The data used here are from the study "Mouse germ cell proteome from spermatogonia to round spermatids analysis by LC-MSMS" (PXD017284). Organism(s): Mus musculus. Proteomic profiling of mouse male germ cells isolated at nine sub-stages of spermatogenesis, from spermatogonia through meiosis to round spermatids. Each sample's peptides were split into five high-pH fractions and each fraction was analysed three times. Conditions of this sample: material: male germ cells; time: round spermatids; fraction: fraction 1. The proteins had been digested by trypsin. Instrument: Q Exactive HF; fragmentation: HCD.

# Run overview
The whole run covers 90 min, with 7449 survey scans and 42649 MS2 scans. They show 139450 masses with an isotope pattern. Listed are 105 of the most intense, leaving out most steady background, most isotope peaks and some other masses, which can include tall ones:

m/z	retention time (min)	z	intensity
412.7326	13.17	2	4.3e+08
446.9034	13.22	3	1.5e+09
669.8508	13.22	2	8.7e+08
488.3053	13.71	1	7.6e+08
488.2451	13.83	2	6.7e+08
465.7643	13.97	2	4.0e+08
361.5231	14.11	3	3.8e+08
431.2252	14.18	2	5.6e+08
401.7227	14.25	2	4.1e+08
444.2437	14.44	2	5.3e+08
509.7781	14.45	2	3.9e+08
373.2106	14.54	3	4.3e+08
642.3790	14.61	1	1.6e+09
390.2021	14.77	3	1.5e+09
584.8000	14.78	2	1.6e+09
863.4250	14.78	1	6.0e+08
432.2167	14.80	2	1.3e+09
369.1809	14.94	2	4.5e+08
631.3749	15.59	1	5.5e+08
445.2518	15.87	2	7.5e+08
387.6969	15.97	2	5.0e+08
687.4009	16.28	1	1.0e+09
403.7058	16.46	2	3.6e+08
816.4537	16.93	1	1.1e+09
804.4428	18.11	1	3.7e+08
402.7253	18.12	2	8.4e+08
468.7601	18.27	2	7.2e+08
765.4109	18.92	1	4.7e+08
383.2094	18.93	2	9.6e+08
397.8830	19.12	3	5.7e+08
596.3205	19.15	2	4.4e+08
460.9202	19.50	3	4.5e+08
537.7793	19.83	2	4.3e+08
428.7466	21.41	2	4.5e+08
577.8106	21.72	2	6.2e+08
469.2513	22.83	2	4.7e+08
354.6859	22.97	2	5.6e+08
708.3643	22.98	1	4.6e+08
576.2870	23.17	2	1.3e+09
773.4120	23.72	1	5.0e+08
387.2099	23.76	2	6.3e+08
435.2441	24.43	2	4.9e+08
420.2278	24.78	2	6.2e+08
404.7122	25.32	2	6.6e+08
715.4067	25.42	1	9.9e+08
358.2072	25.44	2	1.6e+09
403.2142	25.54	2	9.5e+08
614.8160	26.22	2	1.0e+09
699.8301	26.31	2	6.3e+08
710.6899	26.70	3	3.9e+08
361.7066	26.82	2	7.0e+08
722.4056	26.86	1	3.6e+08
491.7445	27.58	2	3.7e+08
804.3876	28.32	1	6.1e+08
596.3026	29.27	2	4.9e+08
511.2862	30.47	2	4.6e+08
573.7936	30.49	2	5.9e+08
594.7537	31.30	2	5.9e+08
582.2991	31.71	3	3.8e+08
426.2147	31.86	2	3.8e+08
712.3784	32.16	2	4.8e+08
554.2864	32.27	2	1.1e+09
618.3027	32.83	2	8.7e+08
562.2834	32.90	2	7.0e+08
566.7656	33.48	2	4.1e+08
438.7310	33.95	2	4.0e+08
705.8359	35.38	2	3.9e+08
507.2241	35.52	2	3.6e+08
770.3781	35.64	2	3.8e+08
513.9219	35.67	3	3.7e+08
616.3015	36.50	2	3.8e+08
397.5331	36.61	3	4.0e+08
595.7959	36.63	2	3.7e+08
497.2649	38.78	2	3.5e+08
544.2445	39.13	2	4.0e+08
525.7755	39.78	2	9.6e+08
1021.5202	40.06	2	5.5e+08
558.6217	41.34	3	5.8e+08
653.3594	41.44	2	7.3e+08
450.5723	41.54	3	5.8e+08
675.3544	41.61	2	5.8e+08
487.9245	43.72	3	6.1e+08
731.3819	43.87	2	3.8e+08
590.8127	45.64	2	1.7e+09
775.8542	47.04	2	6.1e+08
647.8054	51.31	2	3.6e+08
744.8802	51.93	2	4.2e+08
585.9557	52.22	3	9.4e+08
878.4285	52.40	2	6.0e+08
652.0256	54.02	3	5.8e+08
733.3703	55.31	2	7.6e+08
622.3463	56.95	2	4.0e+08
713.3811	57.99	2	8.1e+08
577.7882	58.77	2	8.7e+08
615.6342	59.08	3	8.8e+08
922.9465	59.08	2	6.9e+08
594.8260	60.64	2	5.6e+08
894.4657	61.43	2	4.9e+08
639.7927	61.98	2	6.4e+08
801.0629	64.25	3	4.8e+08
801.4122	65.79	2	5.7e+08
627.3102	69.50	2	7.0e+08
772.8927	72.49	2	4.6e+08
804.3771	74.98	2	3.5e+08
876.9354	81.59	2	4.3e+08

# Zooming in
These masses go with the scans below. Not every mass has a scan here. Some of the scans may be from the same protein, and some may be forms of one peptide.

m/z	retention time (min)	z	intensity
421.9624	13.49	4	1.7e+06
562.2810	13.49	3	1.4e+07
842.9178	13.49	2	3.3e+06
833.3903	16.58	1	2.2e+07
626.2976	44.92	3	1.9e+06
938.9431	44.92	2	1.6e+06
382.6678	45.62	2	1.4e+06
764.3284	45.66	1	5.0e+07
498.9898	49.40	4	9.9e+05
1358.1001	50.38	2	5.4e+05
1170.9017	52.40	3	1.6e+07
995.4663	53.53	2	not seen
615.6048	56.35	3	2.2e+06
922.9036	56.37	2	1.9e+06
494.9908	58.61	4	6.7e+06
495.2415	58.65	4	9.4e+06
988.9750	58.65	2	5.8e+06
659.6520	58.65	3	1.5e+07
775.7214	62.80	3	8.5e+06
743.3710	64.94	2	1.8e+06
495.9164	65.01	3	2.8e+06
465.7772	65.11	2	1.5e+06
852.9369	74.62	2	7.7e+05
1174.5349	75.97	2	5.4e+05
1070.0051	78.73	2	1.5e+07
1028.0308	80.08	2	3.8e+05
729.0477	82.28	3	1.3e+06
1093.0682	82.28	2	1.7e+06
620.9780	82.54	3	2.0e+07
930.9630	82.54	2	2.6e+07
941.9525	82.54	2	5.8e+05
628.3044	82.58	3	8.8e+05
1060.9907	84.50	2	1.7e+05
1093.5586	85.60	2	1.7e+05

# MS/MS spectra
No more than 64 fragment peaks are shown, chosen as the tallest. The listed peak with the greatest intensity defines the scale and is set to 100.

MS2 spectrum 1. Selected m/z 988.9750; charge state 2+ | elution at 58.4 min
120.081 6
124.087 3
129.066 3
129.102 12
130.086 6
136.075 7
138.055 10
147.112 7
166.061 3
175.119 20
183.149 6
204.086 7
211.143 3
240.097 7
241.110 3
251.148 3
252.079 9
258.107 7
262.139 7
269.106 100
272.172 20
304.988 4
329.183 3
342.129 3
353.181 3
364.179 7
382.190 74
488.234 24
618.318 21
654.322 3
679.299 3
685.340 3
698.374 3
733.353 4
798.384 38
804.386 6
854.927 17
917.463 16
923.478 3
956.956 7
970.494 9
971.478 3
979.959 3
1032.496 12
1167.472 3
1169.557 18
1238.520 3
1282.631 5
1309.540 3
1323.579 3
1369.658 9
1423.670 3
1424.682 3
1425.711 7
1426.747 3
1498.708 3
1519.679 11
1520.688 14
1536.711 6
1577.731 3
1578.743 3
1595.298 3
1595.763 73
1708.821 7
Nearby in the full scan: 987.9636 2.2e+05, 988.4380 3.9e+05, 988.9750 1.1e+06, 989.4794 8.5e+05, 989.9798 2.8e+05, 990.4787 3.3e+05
Top candidate: MHLPESLHDLADNETVR
Est. probability: 99%
Labelled peaks: 175.119 -> y1, 618.318 -> y5, 733.353 -> y6, 804.386 -> y7, 917.463 -> y8, 1032.496 -> y9, 1169.557 -> y10, 1282.631 -> y11, 1369.658 -> y12, 685.340 -> y12(2+), 1498.708 -> y13, 1595.763 -> y14, 798.384 -> y14(2+), 854.927 -> y15(2+), 269.106 -> b2, 382.190 -> b3, 1577.731 -> y14-H2O, 1578.743 -> y14-NH3, 364.179 -> b3-H2O, 241.110 -> a2, 979.959 -> prec-H2O(2+), 183.149 -> LP-CO internal, 211.143 -> LP internal, 251.148 -> HL internal, 679.299 -> PESLHD internal

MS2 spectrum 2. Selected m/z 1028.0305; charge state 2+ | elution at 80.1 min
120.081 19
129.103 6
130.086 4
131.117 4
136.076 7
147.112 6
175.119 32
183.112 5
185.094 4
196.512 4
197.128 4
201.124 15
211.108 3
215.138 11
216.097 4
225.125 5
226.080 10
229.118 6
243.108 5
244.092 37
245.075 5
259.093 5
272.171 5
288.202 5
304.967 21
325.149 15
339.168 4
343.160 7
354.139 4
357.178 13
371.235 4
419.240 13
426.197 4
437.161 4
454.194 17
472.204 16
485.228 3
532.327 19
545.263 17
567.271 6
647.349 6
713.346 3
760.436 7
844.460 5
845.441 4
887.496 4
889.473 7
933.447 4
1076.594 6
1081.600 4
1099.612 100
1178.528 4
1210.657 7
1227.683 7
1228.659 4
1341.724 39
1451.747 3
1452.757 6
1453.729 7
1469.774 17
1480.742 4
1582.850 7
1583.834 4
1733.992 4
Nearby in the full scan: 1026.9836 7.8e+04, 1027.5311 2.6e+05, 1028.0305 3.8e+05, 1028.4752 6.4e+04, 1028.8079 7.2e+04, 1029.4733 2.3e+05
Top candidate: EVNELQNQPLELDIMLR as its M+1 isotope
Est. probability: 99%
Labelled peaks: 175.119 -> y1, 288.202 -> y2, 419.240 -> y3, 532.327 -> y4, 647.349 -> y5, 760.436 -> y6, 889.473 -> y7, 1099.612 -> y9, 1227.683 -> y10, 1341.724 -> y11, 1469.774 -> y12, 1582.850 -> y13, 229.118 -> b2, 343.160 -> b3, 472.204 -> b4, 713.346 -> b6, 1081.600 -> y9-H2O, 1210.657 -> y10-NH3, 1451.747 -> y12-H2O, 1452.757 -> y12-NH3, 211.108 -> b2-H2O, 325.149 -> b3-H2O, 454.194 -> b4-H2O, 567.271 -> b5-H2O, 201.124 -> a2, 216.097 -> NE-CO internal, 226.080 -> NE-H2O internal, 243.108 -> QN internal, 244.092 -> NE internal, 339.168 -> NEL-H2O internal, 357.178 -> NEL internal

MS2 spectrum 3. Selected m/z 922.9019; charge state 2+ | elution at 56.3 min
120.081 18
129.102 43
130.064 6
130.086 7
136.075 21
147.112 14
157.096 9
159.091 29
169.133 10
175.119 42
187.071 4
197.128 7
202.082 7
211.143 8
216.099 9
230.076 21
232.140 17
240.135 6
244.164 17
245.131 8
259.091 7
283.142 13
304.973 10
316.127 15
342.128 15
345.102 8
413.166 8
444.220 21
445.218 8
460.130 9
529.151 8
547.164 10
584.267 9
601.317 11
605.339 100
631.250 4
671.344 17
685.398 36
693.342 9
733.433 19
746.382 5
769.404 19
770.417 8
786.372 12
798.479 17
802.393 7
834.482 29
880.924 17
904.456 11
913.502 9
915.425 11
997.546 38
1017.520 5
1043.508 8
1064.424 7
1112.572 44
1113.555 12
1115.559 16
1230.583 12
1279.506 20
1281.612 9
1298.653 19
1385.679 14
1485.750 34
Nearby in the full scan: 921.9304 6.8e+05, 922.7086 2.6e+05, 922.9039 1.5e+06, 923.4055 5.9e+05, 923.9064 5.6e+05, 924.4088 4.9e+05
Top candidate: NDN(deam)DSWDYTKPYLGR
Est. probability: 90%
Other contenders: N(deam)DNDSWDYTKPYLGR, 5%
The peaks do not settle the modification site.
Labelled peaks, taking the likeliest candidate: 175.119 -> y1, 232.140 -> y2, 605.339 -> y5, 733.433 -> y6, 834.482 -> y7, 997.546 -> y8, 1112.572 -> y9, 1298.653 -> y10, 1385.679 -> y11, 693.342 -> y11(2+), 230.076 -> b2, 345.102 -> b3, 460.130 -> b4, 547.164 -> b5, 1281.612 -> y10-NH3, 529.151 -> b5-H2O, 202.082 -> a2, 136.075 -> Y immonium, 159.091 -> W immonium

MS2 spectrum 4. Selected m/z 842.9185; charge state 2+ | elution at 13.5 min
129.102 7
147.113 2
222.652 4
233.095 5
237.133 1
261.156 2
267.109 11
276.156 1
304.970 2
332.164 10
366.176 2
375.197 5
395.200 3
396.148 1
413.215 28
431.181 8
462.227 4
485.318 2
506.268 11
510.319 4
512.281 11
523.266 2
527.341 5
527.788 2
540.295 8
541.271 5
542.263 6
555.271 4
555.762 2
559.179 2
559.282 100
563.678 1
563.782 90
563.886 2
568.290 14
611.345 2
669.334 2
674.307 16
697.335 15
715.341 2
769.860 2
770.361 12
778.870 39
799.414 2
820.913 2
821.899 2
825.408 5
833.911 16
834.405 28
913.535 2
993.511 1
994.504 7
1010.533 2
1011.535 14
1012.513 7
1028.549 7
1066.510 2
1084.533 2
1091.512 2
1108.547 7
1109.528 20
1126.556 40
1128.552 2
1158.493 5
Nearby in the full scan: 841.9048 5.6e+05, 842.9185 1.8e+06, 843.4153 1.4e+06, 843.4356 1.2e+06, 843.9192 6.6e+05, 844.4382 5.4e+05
Top candidate: RITRPGNTDDPSGGNK
Est. probability: 90%
Labelled peaks: 147.113 -> y1, 261.156 -> y2, 375.197 -> y4, 462.227 -> y5, 559.282 -> y6, 674.307 -> y7, 1158.493 -> y12, 527.341 -> b4, 1011.535 -> b9, 506.268 -> b9(2+), 1126.556 -> b10, 563.782 -> b10(2+), 769.860 -> b15(2+), 129.102 -> y1-H2O, 541.271 -> y6-H2O, 542.263 -> y6-NH3, 510.319 -> b4-NH3, 993.511 -> b9-H2O, 994.504 -> b9-NH3, 1108.547 -> b10-H2O, 1109.528 -> b10-NH3, 555.271 -> b10-NH3(2+), 833.911 -> prec-H2O(2+), 834.405 -> prec-NH3(2+)

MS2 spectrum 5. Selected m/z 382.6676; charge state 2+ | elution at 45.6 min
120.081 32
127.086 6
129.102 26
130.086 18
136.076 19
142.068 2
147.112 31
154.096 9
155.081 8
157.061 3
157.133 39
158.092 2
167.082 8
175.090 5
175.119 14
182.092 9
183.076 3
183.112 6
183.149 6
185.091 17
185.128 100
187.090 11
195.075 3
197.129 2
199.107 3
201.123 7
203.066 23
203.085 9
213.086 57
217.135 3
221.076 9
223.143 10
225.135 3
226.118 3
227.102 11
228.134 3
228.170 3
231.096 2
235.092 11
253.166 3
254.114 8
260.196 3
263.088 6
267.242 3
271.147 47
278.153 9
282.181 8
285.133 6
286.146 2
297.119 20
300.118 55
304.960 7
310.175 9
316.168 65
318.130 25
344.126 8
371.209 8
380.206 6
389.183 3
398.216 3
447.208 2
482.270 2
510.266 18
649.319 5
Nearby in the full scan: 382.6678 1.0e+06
Top candidate: LAMMPDS
Est. probability: 85%
Labelled peaks: 221.076 -> y2, 318.130 -> y3, 185.128 -> b2, 316.168 -> b3, 447.208 -> b4, 203.066 -> y2-H2O, 300.118 -> y3-H2O, 157.133 -> a2, 344.126 -> MPD internal

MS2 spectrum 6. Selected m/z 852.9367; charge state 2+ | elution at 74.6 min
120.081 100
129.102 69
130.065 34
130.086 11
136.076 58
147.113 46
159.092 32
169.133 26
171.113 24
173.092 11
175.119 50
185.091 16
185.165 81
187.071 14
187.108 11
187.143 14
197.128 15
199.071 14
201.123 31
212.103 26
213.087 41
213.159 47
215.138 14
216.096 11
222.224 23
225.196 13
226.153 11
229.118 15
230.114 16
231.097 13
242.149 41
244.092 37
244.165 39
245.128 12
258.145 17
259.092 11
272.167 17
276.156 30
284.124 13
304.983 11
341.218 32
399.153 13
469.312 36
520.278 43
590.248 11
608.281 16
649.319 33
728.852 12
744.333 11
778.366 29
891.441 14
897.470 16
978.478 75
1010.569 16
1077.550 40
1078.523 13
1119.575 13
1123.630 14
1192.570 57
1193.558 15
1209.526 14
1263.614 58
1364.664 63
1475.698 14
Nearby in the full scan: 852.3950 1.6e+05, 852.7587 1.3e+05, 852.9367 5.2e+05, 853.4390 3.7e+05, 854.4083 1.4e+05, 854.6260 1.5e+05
Top candidate: VLQTADVSIEEMIEK
Est. probability: 99%
Labelled peaks: 147.113 -> y1, 276.156 -> y2, 520.278 -> y4, 649.319 -> y5, 778.366 -> y6, 891.441 -> y7, 978.478 -> y8, 1077.550 -> y9, 1192.570 -> y10, 1263.614 -> y11, 1364.664 -> y12, 213.159 -> b2, 341.218 -> b3, 129.102 -> y1-H2O, 130.086 -> y1-NH3, 258.145 -> y2-H2O, 1475.698 -> y13-NH3, 185.165 -> a2

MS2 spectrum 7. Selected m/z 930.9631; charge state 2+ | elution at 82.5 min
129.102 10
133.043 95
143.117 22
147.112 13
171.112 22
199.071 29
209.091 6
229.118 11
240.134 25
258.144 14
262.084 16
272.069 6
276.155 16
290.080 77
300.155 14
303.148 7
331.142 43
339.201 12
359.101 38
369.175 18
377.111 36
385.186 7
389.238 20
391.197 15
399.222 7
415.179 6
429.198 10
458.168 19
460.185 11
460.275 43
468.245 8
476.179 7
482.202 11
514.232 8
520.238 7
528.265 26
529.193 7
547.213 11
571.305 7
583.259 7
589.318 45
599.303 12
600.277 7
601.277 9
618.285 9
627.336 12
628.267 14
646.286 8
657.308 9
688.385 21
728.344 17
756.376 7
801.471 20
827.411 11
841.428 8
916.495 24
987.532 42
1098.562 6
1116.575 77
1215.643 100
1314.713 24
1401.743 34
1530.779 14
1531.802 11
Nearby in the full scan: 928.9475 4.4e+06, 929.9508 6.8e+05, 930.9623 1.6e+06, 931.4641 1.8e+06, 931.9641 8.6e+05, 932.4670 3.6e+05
Top candidate: GLC(cam)ESVVEADLVEALEK
Est. probability: 99%
Labelled peaks: 147.112 -> y1, 276.155 -> y2, 389.238 -> y3, 460.275 -> y4, 589.318 -> y5, 688.385 -> y6, 801.471 -> y7, 916.495 -> y8, 987.532 -> y9, 1116.575 -> y10, 1215.643 -> y11, 1314.713 -> y12, 1401.743 -> y13, 1530.779 -> y14, 171.112 -> b2, 331.142 -> b3, 460.185 -> b4, 547.213 -> b5, 646.286 -> b6, 129.102 -> y1-H2O, 258.144 -> y2-H2O, 571.305 -> y5-H2O, 1098.562 -> y10-H2O, 628.267 -> b6-H2O, 143.117 -> a2, 303.148 -> a3, 229.118 -> VE internal, 262.084 -> C(cam)E-CO internal, 272.069 -> C(cam)E-H2O internal, 290.080 -> C(cam)E internal, 300.155 -> VEA internal, 359.101 -> C(cam)ES-H2O internal, 377.111 -> C(cam)ES internal, 399.222 -> VVEA internal, 415.179 -> VEAD internal, 429.198 -> EADL internal, 476.179 -> C(cam)ESV internal, 133.043 -> C(cam) immonium

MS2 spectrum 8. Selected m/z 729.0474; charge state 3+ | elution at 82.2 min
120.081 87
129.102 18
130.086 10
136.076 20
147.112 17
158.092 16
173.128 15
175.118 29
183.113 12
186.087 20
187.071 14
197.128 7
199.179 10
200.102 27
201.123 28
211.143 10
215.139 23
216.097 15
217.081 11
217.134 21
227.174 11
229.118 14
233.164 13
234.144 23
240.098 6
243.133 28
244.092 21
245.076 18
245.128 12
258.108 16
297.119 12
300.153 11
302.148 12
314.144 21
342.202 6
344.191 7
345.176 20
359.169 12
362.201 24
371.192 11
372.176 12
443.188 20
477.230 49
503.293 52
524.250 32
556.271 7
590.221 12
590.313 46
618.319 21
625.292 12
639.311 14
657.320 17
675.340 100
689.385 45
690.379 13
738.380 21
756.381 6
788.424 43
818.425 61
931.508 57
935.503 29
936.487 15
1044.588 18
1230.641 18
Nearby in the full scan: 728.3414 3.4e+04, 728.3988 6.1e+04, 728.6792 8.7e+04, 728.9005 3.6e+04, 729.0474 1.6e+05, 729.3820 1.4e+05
Top candidate: NAQELTVAQGEILEVLDQSK
Est. probability: 99%
Labelled peaks: 147.112 -> y1, 234.144 -> y2, 362.201 -> y3, 477.230 -> y4, 590.313 -> y5, 689.385 -> y6, 818.425 -> y7, 931.508 -> y8, 1044.588 -> y9, 1230.641 -> y11, 936.487 -> y17(2+), 186.087 -> b2, 314.144 -> b3, 443.188 -> b4, 556.271 -> b5, 657.320 -> b6, 756.381 -> b7, 129.102 -> y1-H2O, 130.086 -> y1-NH3, 344.191 -> y3-H2O, 345.176 -> y3-NH3, 297.119 -> b3-NH3, 639.311 -> b6-H2O, 738.380 -> b7-H2O, 158.092 -> a2, 300.153 -> GEI internal, 342.202 -> LEV internal, 371.192 -> QEL internal

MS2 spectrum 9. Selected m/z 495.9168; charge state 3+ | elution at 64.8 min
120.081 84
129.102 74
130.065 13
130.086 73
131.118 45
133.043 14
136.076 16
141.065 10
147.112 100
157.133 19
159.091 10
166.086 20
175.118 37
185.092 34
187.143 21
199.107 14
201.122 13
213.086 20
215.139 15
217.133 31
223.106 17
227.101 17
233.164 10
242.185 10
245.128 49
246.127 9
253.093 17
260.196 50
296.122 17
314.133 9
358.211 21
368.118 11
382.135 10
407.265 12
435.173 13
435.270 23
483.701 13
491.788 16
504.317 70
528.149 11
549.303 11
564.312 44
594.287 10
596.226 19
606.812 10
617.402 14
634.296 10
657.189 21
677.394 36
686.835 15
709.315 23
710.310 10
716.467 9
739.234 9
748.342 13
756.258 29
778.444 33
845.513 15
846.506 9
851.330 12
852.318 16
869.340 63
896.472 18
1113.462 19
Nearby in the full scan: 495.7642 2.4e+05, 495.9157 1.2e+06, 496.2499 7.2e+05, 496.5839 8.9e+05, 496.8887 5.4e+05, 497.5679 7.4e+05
Top candidate: LC(cam)N(deam)DHEVLPFIK
Est. probability: 99%
Labelled peaks: 147.112 -> y1, 260.196 -> y2, 407.265 -> y3, 504.317 -> y4, 617.402 -> y5, 716.467 -> y6, 845.513 -> y7, 491.788 -> y8(2+), 549.303 -> y9(2+), 606.812 -> y10(2+), 686.835 -> y11(2+), 869.340 -> b7, 435.173 -> b7(2+), 129.102 -> y1-H2O, 130.086 -> y1-NH3, 242.185 -> y2-H2O, 851.330 -> b7-H2O, 852.318 -> b7-NH3, 246.127 -> a2, 358.211 -> LPF internal, 368.118 -> N(deam)DH internal, 382.135 -> DHE internal, 528.149 -> C(cam)N(deam)DH internal, 120.081 -> F immonium, 133.043 -> C(cam) immonium

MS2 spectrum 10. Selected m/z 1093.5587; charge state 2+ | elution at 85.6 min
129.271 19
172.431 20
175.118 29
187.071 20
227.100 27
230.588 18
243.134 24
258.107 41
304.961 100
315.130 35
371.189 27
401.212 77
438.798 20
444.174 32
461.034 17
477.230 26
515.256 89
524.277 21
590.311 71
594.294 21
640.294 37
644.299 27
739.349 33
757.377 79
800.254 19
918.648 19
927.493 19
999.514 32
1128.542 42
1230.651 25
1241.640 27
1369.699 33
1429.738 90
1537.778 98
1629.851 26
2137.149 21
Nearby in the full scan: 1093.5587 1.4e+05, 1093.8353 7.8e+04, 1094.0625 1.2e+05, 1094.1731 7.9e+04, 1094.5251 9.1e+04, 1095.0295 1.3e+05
Against scan 8, this peptide measures about 0.98 Da heavier. Shared peaks include that scan's y4, y5 and y11. Moved by the same mass: that scan's b2 to 187.071, b3 to 315.130, b4 to 444.174, b7 to 757.377.
Top candidate: N(deam)AQELTVAQGEILEVLDQSK
Est. probability: 90%
Labelled peaks: 477.230 -> y4, 590.311 -> y5, 1230.651 -> y11, 1429.738 -> y13, 1629.851 -> y15, 187.071 -> b2, 315.130 -> b3, 444.174 -> b4, 757.377 -> b7, 927.493 -> y17-H2O(2+), 640.294 -> b6-H2O, 739.349 -> b7-H2O, 371.189 -> QEL internal

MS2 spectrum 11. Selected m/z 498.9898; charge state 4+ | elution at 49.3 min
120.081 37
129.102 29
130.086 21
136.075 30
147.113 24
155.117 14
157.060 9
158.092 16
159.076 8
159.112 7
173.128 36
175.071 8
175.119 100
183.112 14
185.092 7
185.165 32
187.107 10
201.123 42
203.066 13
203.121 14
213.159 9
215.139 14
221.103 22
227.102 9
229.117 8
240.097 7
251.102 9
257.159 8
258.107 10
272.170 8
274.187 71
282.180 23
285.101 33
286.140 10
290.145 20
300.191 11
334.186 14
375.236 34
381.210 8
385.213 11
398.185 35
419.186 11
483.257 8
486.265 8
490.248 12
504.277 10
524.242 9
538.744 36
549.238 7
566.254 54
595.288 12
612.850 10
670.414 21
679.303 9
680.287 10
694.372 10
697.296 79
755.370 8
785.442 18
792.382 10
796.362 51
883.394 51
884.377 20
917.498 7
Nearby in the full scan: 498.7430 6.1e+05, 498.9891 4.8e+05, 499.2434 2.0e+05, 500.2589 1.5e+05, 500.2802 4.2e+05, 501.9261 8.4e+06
Compared with scan 1, this peptide measures about 15.99 Da heavier. The peaks in common include that scan's y1. Shifted by that mass: that scan's b2 to 285.101, b3 to 398.185.
Top candidate: M(ox)HLPESLHDLADNETVR
Est. probability: 99%
Labelled peaks: 175.119 -> y1, 274.187 -> y2, 375.236 -> y3, 504.277 -> y4, 285.101 -> b2, 398.185 -> b3, 538.744 -> b9(2+), 595.288 -> b10(2+), 158.092 -> y1-NH3, 257.159 -> y2-NH3, 486.265 -> y4-H2O, 221.103 -> b2-CH4SO, 334.186 -> b3-CH4SO, 679.303 -> PESLHD internal
Likely co-fragmented peptide: LSVMFEDR (2+), giving 201.123 -> b2, 290.145 -> y2, 300.191 -> b3, 419.186 -> y3, 566.254 -> y4, 697.296 -> y5, 796.362 -> y6, 883.394 -> y7

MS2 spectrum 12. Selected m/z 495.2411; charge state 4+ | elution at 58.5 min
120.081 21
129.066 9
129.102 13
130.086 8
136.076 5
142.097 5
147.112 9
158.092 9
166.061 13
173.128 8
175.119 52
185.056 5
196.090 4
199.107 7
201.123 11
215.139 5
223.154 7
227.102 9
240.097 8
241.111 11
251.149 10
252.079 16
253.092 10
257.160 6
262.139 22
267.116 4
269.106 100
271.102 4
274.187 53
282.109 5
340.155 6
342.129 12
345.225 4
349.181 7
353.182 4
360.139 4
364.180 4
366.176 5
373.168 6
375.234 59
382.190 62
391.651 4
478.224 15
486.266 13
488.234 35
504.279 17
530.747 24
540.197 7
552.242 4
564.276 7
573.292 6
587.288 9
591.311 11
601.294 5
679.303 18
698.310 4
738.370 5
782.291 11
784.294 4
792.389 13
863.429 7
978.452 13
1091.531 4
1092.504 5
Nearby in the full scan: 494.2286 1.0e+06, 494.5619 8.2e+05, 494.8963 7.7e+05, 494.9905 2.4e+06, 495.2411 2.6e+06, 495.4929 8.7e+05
Top candidate: MHLPESLHDLADNETVR as its M+1 isotope
Est. probability: 99%
Labelled peaks: 175.119 -> y1, 274.187 -> y2, 375.234 -> y3, 504.279 -> y4, 269.106 -> b2, 382.190 -> b3, 530.747 -> b9(2+), 587.288 -> b10(2+), 158.092 -> y1-NH3, 257.160 -> y2-NH3, 486.266 -> y4-H2O, 601.294 -> y5-NH3, 364.180 -> b3-H2O, 241.111 -> a2, 173.128 -> SL-CO internal, 199.107 -> PE-CO internal, 201.123 -> SL internal, 223.154 -> HL-CO internal, 227.102 -> PE internal, 251.149 -> HL internal, 253.092 -> HD internal, 366.176 -> LHD internal, 564.276 -> PESLH internal, 679.303 -> PESLHD internal

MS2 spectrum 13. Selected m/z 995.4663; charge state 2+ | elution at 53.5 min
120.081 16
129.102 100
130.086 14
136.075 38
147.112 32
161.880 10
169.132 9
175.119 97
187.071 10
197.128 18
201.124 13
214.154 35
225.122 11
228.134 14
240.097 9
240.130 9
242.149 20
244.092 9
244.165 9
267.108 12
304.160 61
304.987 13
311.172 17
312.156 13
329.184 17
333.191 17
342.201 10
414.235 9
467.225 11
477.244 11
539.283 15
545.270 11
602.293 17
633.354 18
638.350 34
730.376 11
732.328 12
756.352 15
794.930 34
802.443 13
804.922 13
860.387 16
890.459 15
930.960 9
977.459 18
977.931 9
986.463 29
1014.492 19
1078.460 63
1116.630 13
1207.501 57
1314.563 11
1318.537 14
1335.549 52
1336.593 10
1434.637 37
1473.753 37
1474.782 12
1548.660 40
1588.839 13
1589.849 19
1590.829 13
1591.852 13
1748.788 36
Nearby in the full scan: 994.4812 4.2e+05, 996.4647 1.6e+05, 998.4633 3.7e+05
Top candidate: QLSLNVQESMQNAQDER
Est. probability: 99%
Labelled peaks: 175.119 -> y1, 304.160 -> y2, 732.328 -> y6, 860.387 -> y7, 1078.460 -> y9, 1207.501 -> y10, 1335.549 -> y11, 1434.637 -> y12, 1548.660 -> y13, 1748.788 -> y15, 242.149 -> b2, 329.184 -> b3, 1318.537 -> y11-NH3, 225.122 -> b2-NH3, 311.172 -> b3-H2O, 312.156 -> b3-NH3, 539.283 -> b5-NH3, 638.350 -> b6-NH3, 214.154 -> a2, 986.463 -> prec-H2O(2+), 201.124 -> LS internal, 228.134 -> LN internal, 244.092 -> QD internal, 414.235 -> SLNV internal

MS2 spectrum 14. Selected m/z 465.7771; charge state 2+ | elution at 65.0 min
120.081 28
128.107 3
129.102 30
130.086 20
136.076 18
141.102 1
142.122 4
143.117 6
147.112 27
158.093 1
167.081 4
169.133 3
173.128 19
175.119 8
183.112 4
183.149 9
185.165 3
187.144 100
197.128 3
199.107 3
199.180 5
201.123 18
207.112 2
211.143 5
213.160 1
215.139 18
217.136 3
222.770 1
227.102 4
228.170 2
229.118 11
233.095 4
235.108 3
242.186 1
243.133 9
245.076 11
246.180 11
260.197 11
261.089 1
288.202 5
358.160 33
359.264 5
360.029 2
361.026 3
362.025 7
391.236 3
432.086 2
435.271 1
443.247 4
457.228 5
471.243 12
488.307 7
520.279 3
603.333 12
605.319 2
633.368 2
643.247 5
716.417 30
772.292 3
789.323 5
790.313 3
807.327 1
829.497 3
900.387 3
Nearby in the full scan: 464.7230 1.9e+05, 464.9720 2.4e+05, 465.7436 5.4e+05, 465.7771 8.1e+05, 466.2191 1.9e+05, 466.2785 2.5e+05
Top candidate: TILDLVEK
Est. probability: 85%
Other contenders: TILDLEVK, 15%
The order of two neighbouring residues is in doubt.
Labelled peaks, taking the likeliest candidate: 147.112 -> y1, 488.307 -> y4, 603.333 -> y5, 716.417 -> y6, 829.497 -> y7, 215.139 -> b2, 443.247 -> b4, 129.102 -> y1-H2O, 130.086 -> y1-NH3, 197.128 -> b2-H2O, 187.144 -> a2, 457.228 -> DLVE internal

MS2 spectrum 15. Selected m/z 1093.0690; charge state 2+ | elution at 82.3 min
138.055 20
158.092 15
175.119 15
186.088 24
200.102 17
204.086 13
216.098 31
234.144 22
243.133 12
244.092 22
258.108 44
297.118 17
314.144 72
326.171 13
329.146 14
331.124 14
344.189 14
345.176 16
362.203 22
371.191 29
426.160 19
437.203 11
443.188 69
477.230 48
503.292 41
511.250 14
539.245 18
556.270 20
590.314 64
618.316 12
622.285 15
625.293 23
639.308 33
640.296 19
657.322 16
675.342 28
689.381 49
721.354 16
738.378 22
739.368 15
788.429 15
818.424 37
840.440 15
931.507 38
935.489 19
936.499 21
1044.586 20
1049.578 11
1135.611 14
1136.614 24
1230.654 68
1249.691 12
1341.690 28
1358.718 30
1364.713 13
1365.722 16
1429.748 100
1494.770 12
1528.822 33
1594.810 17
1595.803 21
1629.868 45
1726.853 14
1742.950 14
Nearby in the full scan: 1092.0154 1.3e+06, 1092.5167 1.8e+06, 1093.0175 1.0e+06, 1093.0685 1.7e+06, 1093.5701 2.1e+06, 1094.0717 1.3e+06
Same neutral mass as scan 8, in a different charge state and at about the same time. The peaks in common include scan 8's y4, y5, y6, y7, y8, y9, y11 and y17(2+).
Top candidate: NAQELTVAQGEILEVLDQSK
Est. probability: 99%
Labelled peaks: 234.144 -> y2, 362.203 -> y3, 477.230 -> y4, 590.314 -> y5, 689.381 -> y6, 818.424 -> y7, 931.507 -> y8, 1044.586 -> y9, 1230.654 -> y11, 1358.718 -> y12, 1429.748 -> y13, 1528.822 -> y14, 1629.868 -> y15, 1742.950 -> y16, 936.499 -> y17(2+), 186.088 -> b2, 314.144 -> b3, 443.188 -> b4, 556.270 -> b5, 657.322 -> b6, 344.189 -> y3-H2O, 345.176 -> y3-NH3, 1341.690 -> y12-NH3, 297.118 -> b3-NH3, 426.160 -> b4-NH3, 539.245 -> b5-NH3, 639.308 -> b6-H2O, 640.296 -> b6-NH3, 738.378 -> b7-H2O, 739.368 -> b7-NH3, 158.092 -> a2, 200.102 -> AQ internal, 216.098 -> QS internal, 243.133 -> EL internal, 244.092 -> DQ internal, 258.108 -> QE internal, 329.146 -> AQE internal, 331.124 -> DQS internal, 371.191 -> QEL internal

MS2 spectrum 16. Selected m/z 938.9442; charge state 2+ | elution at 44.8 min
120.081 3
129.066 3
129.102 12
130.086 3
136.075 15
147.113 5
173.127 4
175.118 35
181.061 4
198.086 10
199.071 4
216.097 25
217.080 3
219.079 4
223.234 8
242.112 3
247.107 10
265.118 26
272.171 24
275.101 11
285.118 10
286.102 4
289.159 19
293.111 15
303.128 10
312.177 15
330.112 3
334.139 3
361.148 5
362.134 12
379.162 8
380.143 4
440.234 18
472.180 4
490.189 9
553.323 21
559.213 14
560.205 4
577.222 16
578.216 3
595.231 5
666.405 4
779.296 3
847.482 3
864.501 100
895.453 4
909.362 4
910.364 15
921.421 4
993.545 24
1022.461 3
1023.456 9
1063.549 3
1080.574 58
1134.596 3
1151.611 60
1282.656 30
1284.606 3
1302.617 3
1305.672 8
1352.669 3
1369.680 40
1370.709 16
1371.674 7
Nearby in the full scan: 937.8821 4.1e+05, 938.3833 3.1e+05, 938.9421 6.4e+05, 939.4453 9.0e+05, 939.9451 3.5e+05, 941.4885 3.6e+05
Top candidate: EYSQSMASEPTLLQHR
Est. probability: 99%
Labelled peaks: 175.118 -> y1, 312.177 -> y2, 440.234 -> y3, 553.323 -> y4, 666.405 -> y5, 864.501 -> y7, 993.545 -> y8, 1080.574 -> y9, 1151.611 -> y10, 1282.656 -> y11, 1369.680 -> y12, 293.111 -> b2, 380.143 -> b3, 595.231 -> b5, 847.482 -> y7-NH3, 1063.549 -> y9-NH3, 1134.596 -> y10-NH3, 1352.669 -> y12-NH3, 275.101 -> b2-H2O, 362.134 -> b3-H2O, 490.189 -> b4-H2O, 577.222 -> b5-H2O, 779.296 -> b7-H2O, 265.118 -> a2, 198.086 -> SQ-H2O internal, 199.071 -> SE-H2O internal, 216.097 -> SQ internal, 217.080 -> SE internal, 219.079 -> SM internal, 285.118 -> SQS-H2O internal, 303.128 -> SQS internal, 361.148 -> YSQ-H2O internal, 379.162 -> YSQ internal, 136.075 -> Y immonium

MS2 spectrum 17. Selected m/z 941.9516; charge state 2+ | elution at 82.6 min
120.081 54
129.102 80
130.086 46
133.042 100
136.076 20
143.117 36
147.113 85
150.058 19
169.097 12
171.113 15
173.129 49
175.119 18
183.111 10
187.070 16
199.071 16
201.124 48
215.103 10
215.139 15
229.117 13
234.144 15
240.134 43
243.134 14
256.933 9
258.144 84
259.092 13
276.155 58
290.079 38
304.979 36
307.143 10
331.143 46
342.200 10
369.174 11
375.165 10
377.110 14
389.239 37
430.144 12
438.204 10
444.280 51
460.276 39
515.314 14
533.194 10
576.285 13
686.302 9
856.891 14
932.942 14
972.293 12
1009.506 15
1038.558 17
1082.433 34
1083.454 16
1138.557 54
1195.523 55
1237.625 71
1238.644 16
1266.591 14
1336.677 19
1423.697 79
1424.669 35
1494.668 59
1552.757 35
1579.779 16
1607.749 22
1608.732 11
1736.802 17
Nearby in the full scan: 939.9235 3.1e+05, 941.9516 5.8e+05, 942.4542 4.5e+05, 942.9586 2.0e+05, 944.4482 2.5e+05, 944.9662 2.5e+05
Against scan 7, this peptide measures about 21.98 Da heavier. The peaks in common include scan 7's b2, b3, y1, y2, y3 and y4. Moved by the same mass: scan 7's y9 to 1009.506, y10 to 1138.557, y11 to 1237.625, y12 to 1336.677, y14 to 1552.757.
Top candidate: GLC(cam)ESVVEADLVEALEK with a sodium ion in place of a proton (+21.982 Da) (unlocalised)
Est. probability: 90%
Labelled peaks: 147.113 -> y1, 276.155 -> y2, 389.239 -> y3, 460.276 -> y4, 1009.506 -> y9, 1138.557 -> y10, 1237.625 -> y11, 1336.677 -> y12, 1552.757 -> y14, 856.891 -> y15(2+), 171.113 -> b2, 331.143 -> b3, 1082.433 -> b10, 1195.523 -> b11, 1494.668 -> b14, 1607.749 -> b15, 1736.802 -> b16, 129.102 -> y1-H2O, 130.086 -> y1-NH3, 258.144 -> y2-H2O, 143.117 -> a2, 932.942 -> prec-H2O(2+), 201.124 -> VE-CO internal, 215.139 -> LE-CO internal, 229.117 -> VE internal, 243.134 -> LE internal, 290.079 -> C(cam)E internal, 342.200 -> LVE internal, 377.110 -> C(cam)ES internal, 133.042 -> C(cam) immonium

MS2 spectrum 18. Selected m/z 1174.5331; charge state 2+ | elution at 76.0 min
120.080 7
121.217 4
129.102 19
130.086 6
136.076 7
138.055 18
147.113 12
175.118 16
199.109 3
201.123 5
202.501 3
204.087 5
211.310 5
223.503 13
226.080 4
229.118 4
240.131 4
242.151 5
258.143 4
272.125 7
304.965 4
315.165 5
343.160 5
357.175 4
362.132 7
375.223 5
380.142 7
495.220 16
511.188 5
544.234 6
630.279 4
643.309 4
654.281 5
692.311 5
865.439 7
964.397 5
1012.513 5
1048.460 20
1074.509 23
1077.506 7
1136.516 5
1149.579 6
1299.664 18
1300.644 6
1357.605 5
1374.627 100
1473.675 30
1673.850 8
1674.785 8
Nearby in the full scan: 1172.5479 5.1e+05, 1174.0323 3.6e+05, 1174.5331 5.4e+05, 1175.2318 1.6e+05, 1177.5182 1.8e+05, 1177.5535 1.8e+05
Top candidate: YSEMYSIVPAEIGSQVEEC(cam)R as its M+1 isotope
Est. probability: 90%
Labelled peaks: 175.118 -> y1, 692.311 -> y5, 964.397 -> y8, 1077.506 -> y9, 1374.627 -> y12, 1473.675 -> y13, 1673.850 -> y15, 380.142 -> b3, 511.188 -> b4, 630.279 -> y11-H2O(2+), 1357.605 -> y12-NH3, 362.132 -> b3-H2O, 201.123 -> SI internal, 229.118 -> VE internal, 240.131 -> IGS-H2O internal, 258.143 -> IGS internal, 315.165 -> SQV internal, 357.175 -> QVE internal, 136.076 -> Y immonium

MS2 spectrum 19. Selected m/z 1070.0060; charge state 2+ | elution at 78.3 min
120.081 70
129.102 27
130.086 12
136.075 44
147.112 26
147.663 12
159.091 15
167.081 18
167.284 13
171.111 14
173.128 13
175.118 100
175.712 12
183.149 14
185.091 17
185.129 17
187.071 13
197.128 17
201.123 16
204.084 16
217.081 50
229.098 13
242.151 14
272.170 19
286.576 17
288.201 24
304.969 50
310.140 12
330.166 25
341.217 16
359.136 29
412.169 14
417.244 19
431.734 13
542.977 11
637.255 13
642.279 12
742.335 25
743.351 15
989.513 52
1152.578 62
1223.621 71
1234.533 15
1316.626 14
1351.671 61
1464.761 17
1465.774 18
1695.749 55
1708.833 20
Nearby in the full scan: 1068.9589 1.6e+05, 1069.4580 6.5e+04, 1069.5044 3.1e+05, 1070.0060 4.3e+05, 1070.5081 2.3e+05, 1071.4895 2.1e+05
Top candidate: C(cam)PTADELQAYTTQLEELR as its M+1 isotope
Est. probability: 99%
Labelled peaks: 175.118 -> y1, 288.201 -> y2, 417.244 -> y3, 989.513 -> y8, 1152.578 -> y9, 1223.621 -> y10, 1351.671 -> y11, 1464.761 -> y12, 1708.833 -> y14, 359.136 -> b3, 187.071 -> AD internal, 242.151 -> LQ internal, 136.075 -> Y immonium, 1465.774 -> y12 M+1

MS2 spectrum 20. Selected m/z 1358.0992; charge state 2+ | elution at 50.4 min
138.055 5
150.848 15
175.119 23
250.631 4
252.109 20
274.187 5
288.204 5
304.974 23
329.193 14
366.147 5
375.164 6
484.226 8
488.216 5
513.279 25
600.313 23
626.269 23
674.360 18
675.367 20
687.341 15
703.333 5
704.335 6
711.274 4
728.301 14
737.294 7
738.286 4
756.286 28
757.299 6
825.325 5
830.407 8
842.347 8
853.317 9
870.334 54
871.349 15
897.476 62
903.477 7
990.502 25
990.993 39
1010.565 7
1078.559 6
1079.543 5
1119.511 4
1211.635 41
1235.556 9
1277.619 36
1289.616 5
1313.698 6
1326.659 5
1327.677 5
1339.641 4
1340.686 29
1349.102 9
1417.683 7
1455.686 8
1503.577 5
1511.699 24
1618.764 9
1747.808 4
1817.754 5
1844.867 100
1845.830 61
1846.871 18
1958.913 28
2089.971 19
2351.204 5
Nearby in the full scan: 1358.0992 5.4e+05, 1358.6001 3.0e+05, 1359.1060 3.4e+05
Top candidate: DEPYNHNPEYEDSNLPLSSPSPGR as its M+1 isotope
Est. probability: 99%
Labelled peaks: 175.119 -> y1, 329.193 -> y3, 513.279 -> y5, 600.313 -> y6, 687.341 -> y7, 897.476 -> y9, 1010.565 -> y10, 1211.635 -> y12, 1326.659 -> y13, 1455.686 -> y14, 1618.764 -> y15, 1747.808 -> y16, 1844.867 -> y17, 1958.913 -> y18, 1235.556 -> y22(2+), 756.286 -> b6, 870.334 -> b7, 1503.577 -> b12, 1817.754 -> b15, 738.286 -> b6-H2O, 853.317 -> b7-NH3, 728.301 -> a6, 842.347 -> a7, 1349.102 -> prec-NH3(2+), 252.109 -> NH internal, 375.164 -> PYN internal, 626.269 -> PYNHN internal

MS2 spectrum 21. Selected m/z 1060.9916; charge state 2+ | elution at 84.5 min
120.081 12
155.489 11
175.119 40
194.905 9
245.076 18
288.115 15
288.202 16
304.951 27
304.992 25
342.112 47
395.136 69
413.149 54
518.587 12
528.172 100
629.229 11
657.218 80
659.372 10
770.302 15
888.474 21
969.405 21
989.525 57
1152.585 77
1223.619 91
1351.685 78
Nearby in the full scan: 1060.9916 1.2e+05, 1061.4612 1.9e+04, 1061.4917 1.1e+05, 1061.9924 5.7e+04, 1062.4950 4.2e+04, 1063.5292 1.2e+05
Top candidate: C(pyrocam)PTADELQAYTTQLEELR
Est. probability: 70%
Labelled peaks: 175.119 -> y1, 288.202 -> y2, 659.372 -> y5, 888.474 -> y7, 989.525 -> y8, 1152.585 -> y9, 1223.619 -> y10, 1351.685 -> y11, 342.112 -> b3, 413.149 -> b4, 528.172 -> b5, 657.218 -> b6, 770.302 -> b7, 969.405 -> b9, 395.136 -> b4-H2O, 245.076 -> DE internal

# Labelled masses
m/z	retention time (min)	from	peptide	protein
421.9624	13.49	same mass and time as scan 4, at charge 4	RITRPGNTDDPSGGNK	Hnrnpll
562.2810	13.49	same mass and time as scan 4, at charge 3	RITRPGNTDDPSGGNK	Hnrnpll
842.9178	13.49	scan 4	RITRPGNTDDPSGGNK	Hnrnpll
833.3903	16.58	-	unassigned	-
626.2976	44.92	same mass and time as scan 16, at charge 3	EYSQSMASEPTLLQHR	Eps8l3
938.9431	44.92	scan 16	EYSQSMASEPTLLQHR	Eps8l3
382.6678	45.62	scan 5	LAMMPDS	Syngr4
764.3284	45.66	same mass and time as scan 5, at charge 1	LAMMPDS	Syngr4
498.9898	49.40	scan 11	M(ox)HLPESLHDLADNETVR	Syngr4
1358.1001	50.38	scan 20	DEPYNHNPEYEDSNLPLSSPSPGR as its M+1 isotope	Eps8l3
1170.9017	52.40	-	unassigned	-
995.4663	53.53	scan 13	QLSLNVQESMQNAQDER	Syne2
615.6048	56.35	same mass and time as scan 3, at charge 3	NDN(deam)DSWDYTKPYLGR (site uncertain)	Hnrnpll
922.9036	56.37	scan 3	NDN(deam)DSWDYTKPYLGR (site uncertain)	Hnrnpll
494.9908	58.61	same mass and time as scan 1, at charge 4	MHLPESLHDLADNETVR	Syngr4
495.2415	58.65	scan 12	MHLPESLHDLADNETVR as its M+1 isotope	Syngr4
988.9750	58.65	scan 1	MHLPESLHDLADNETVR	Syngr4
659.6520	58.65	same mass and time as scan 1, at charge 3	MHLPESLHDLADNETVR	Syngr4
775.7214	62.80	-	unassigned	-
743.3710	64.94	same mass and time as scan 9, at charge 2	LC(cam)N(deam)DHEVLPFIK	Hnrnpll
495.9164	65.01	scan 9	LC(cam)N(deam)DHEVLPFIK	Hnrnpll
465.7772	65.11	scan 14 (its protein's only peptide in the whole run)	TILDLVEK	Kdm4a (rests on one peptide)
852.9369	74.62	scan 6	VLQTADVSIEEMIEK	Syne2
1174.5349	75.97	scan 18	YSEMYSIVPAEIGSQVEEC(cam)R as its M+1 isotope	Syne2
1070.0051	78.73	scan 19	C(cam)PTADELQAYTTQLEELR as its M+1 isotope	Syne2
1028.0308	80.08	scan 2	EVNELQNQPLELDIMLR as its M+1 isotope	Syne2
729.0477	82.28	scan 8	NAQELTVAQGEILEVLDQSK	Eps8l3
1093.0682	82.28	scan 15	NAQELTVAQGEILEVLDQSK	Eps8l3
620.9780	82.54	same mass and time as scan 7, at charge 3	GLC(cam)ESVVEADLVEALEK	Hnrnpll
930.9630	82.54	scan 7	GLC(cam)ESVVEADLVEALEK	Hnrnpll
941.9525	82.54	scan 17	GLC(cam)ESVVEADLVEALEK, carrying a sodium ion in place of a proton (+21.982 Da) at an undetermined site	Hnrnpll
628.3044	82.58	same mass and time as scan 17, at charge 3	GLC(cam)ESVVEADLVEALEK with a sodium ion in place of a proton (+21.982 Da); the site is not settled	Hnrnpll
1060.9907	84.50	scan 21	C(pyrocam)PTADELQAYTTQLEELR (uncertain)	Syne2, if the peptide is right
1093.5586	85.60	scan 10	N(deam)AQELTVAQGEILEVLDQSK	Eps8l3

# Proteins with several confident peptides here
- Scans 1, 5, 11 and 12: 2 peptides of Synaptogyrin-4 (Syngr4, Q9Z1L2). These scans cover residues 1-17 and 227-233 of its 233 residues.
- Scans 2, 6, 13, 18 and 19: 5 peptides of Nesprin-2 (Syne2, Q6ZWQ0). These scans cover residues 2408-2441, 3636-3655, 4479-4496 and 5927-5941 of its 6874 residues. Scan 21 may belong here too.
- Scans 3, 4, 7, 9 and 17: 4 peptides of Heterogeneous nuclear ribonucleoprotein L-like (Hnrnpll, Q921F4). These scans cover residues 131-147, 201-216, 301-315 and 522-533 of its 591 residues.
- Scans 8, 10, 15, 16 and 20: 3 peptides of Epidermal growth factor receptor kinase substrate 8-like protein 3 (Eps8l3, Q91WL0). These scans cover residues 15-30, 434-457 and 472-491 of its 600 residues.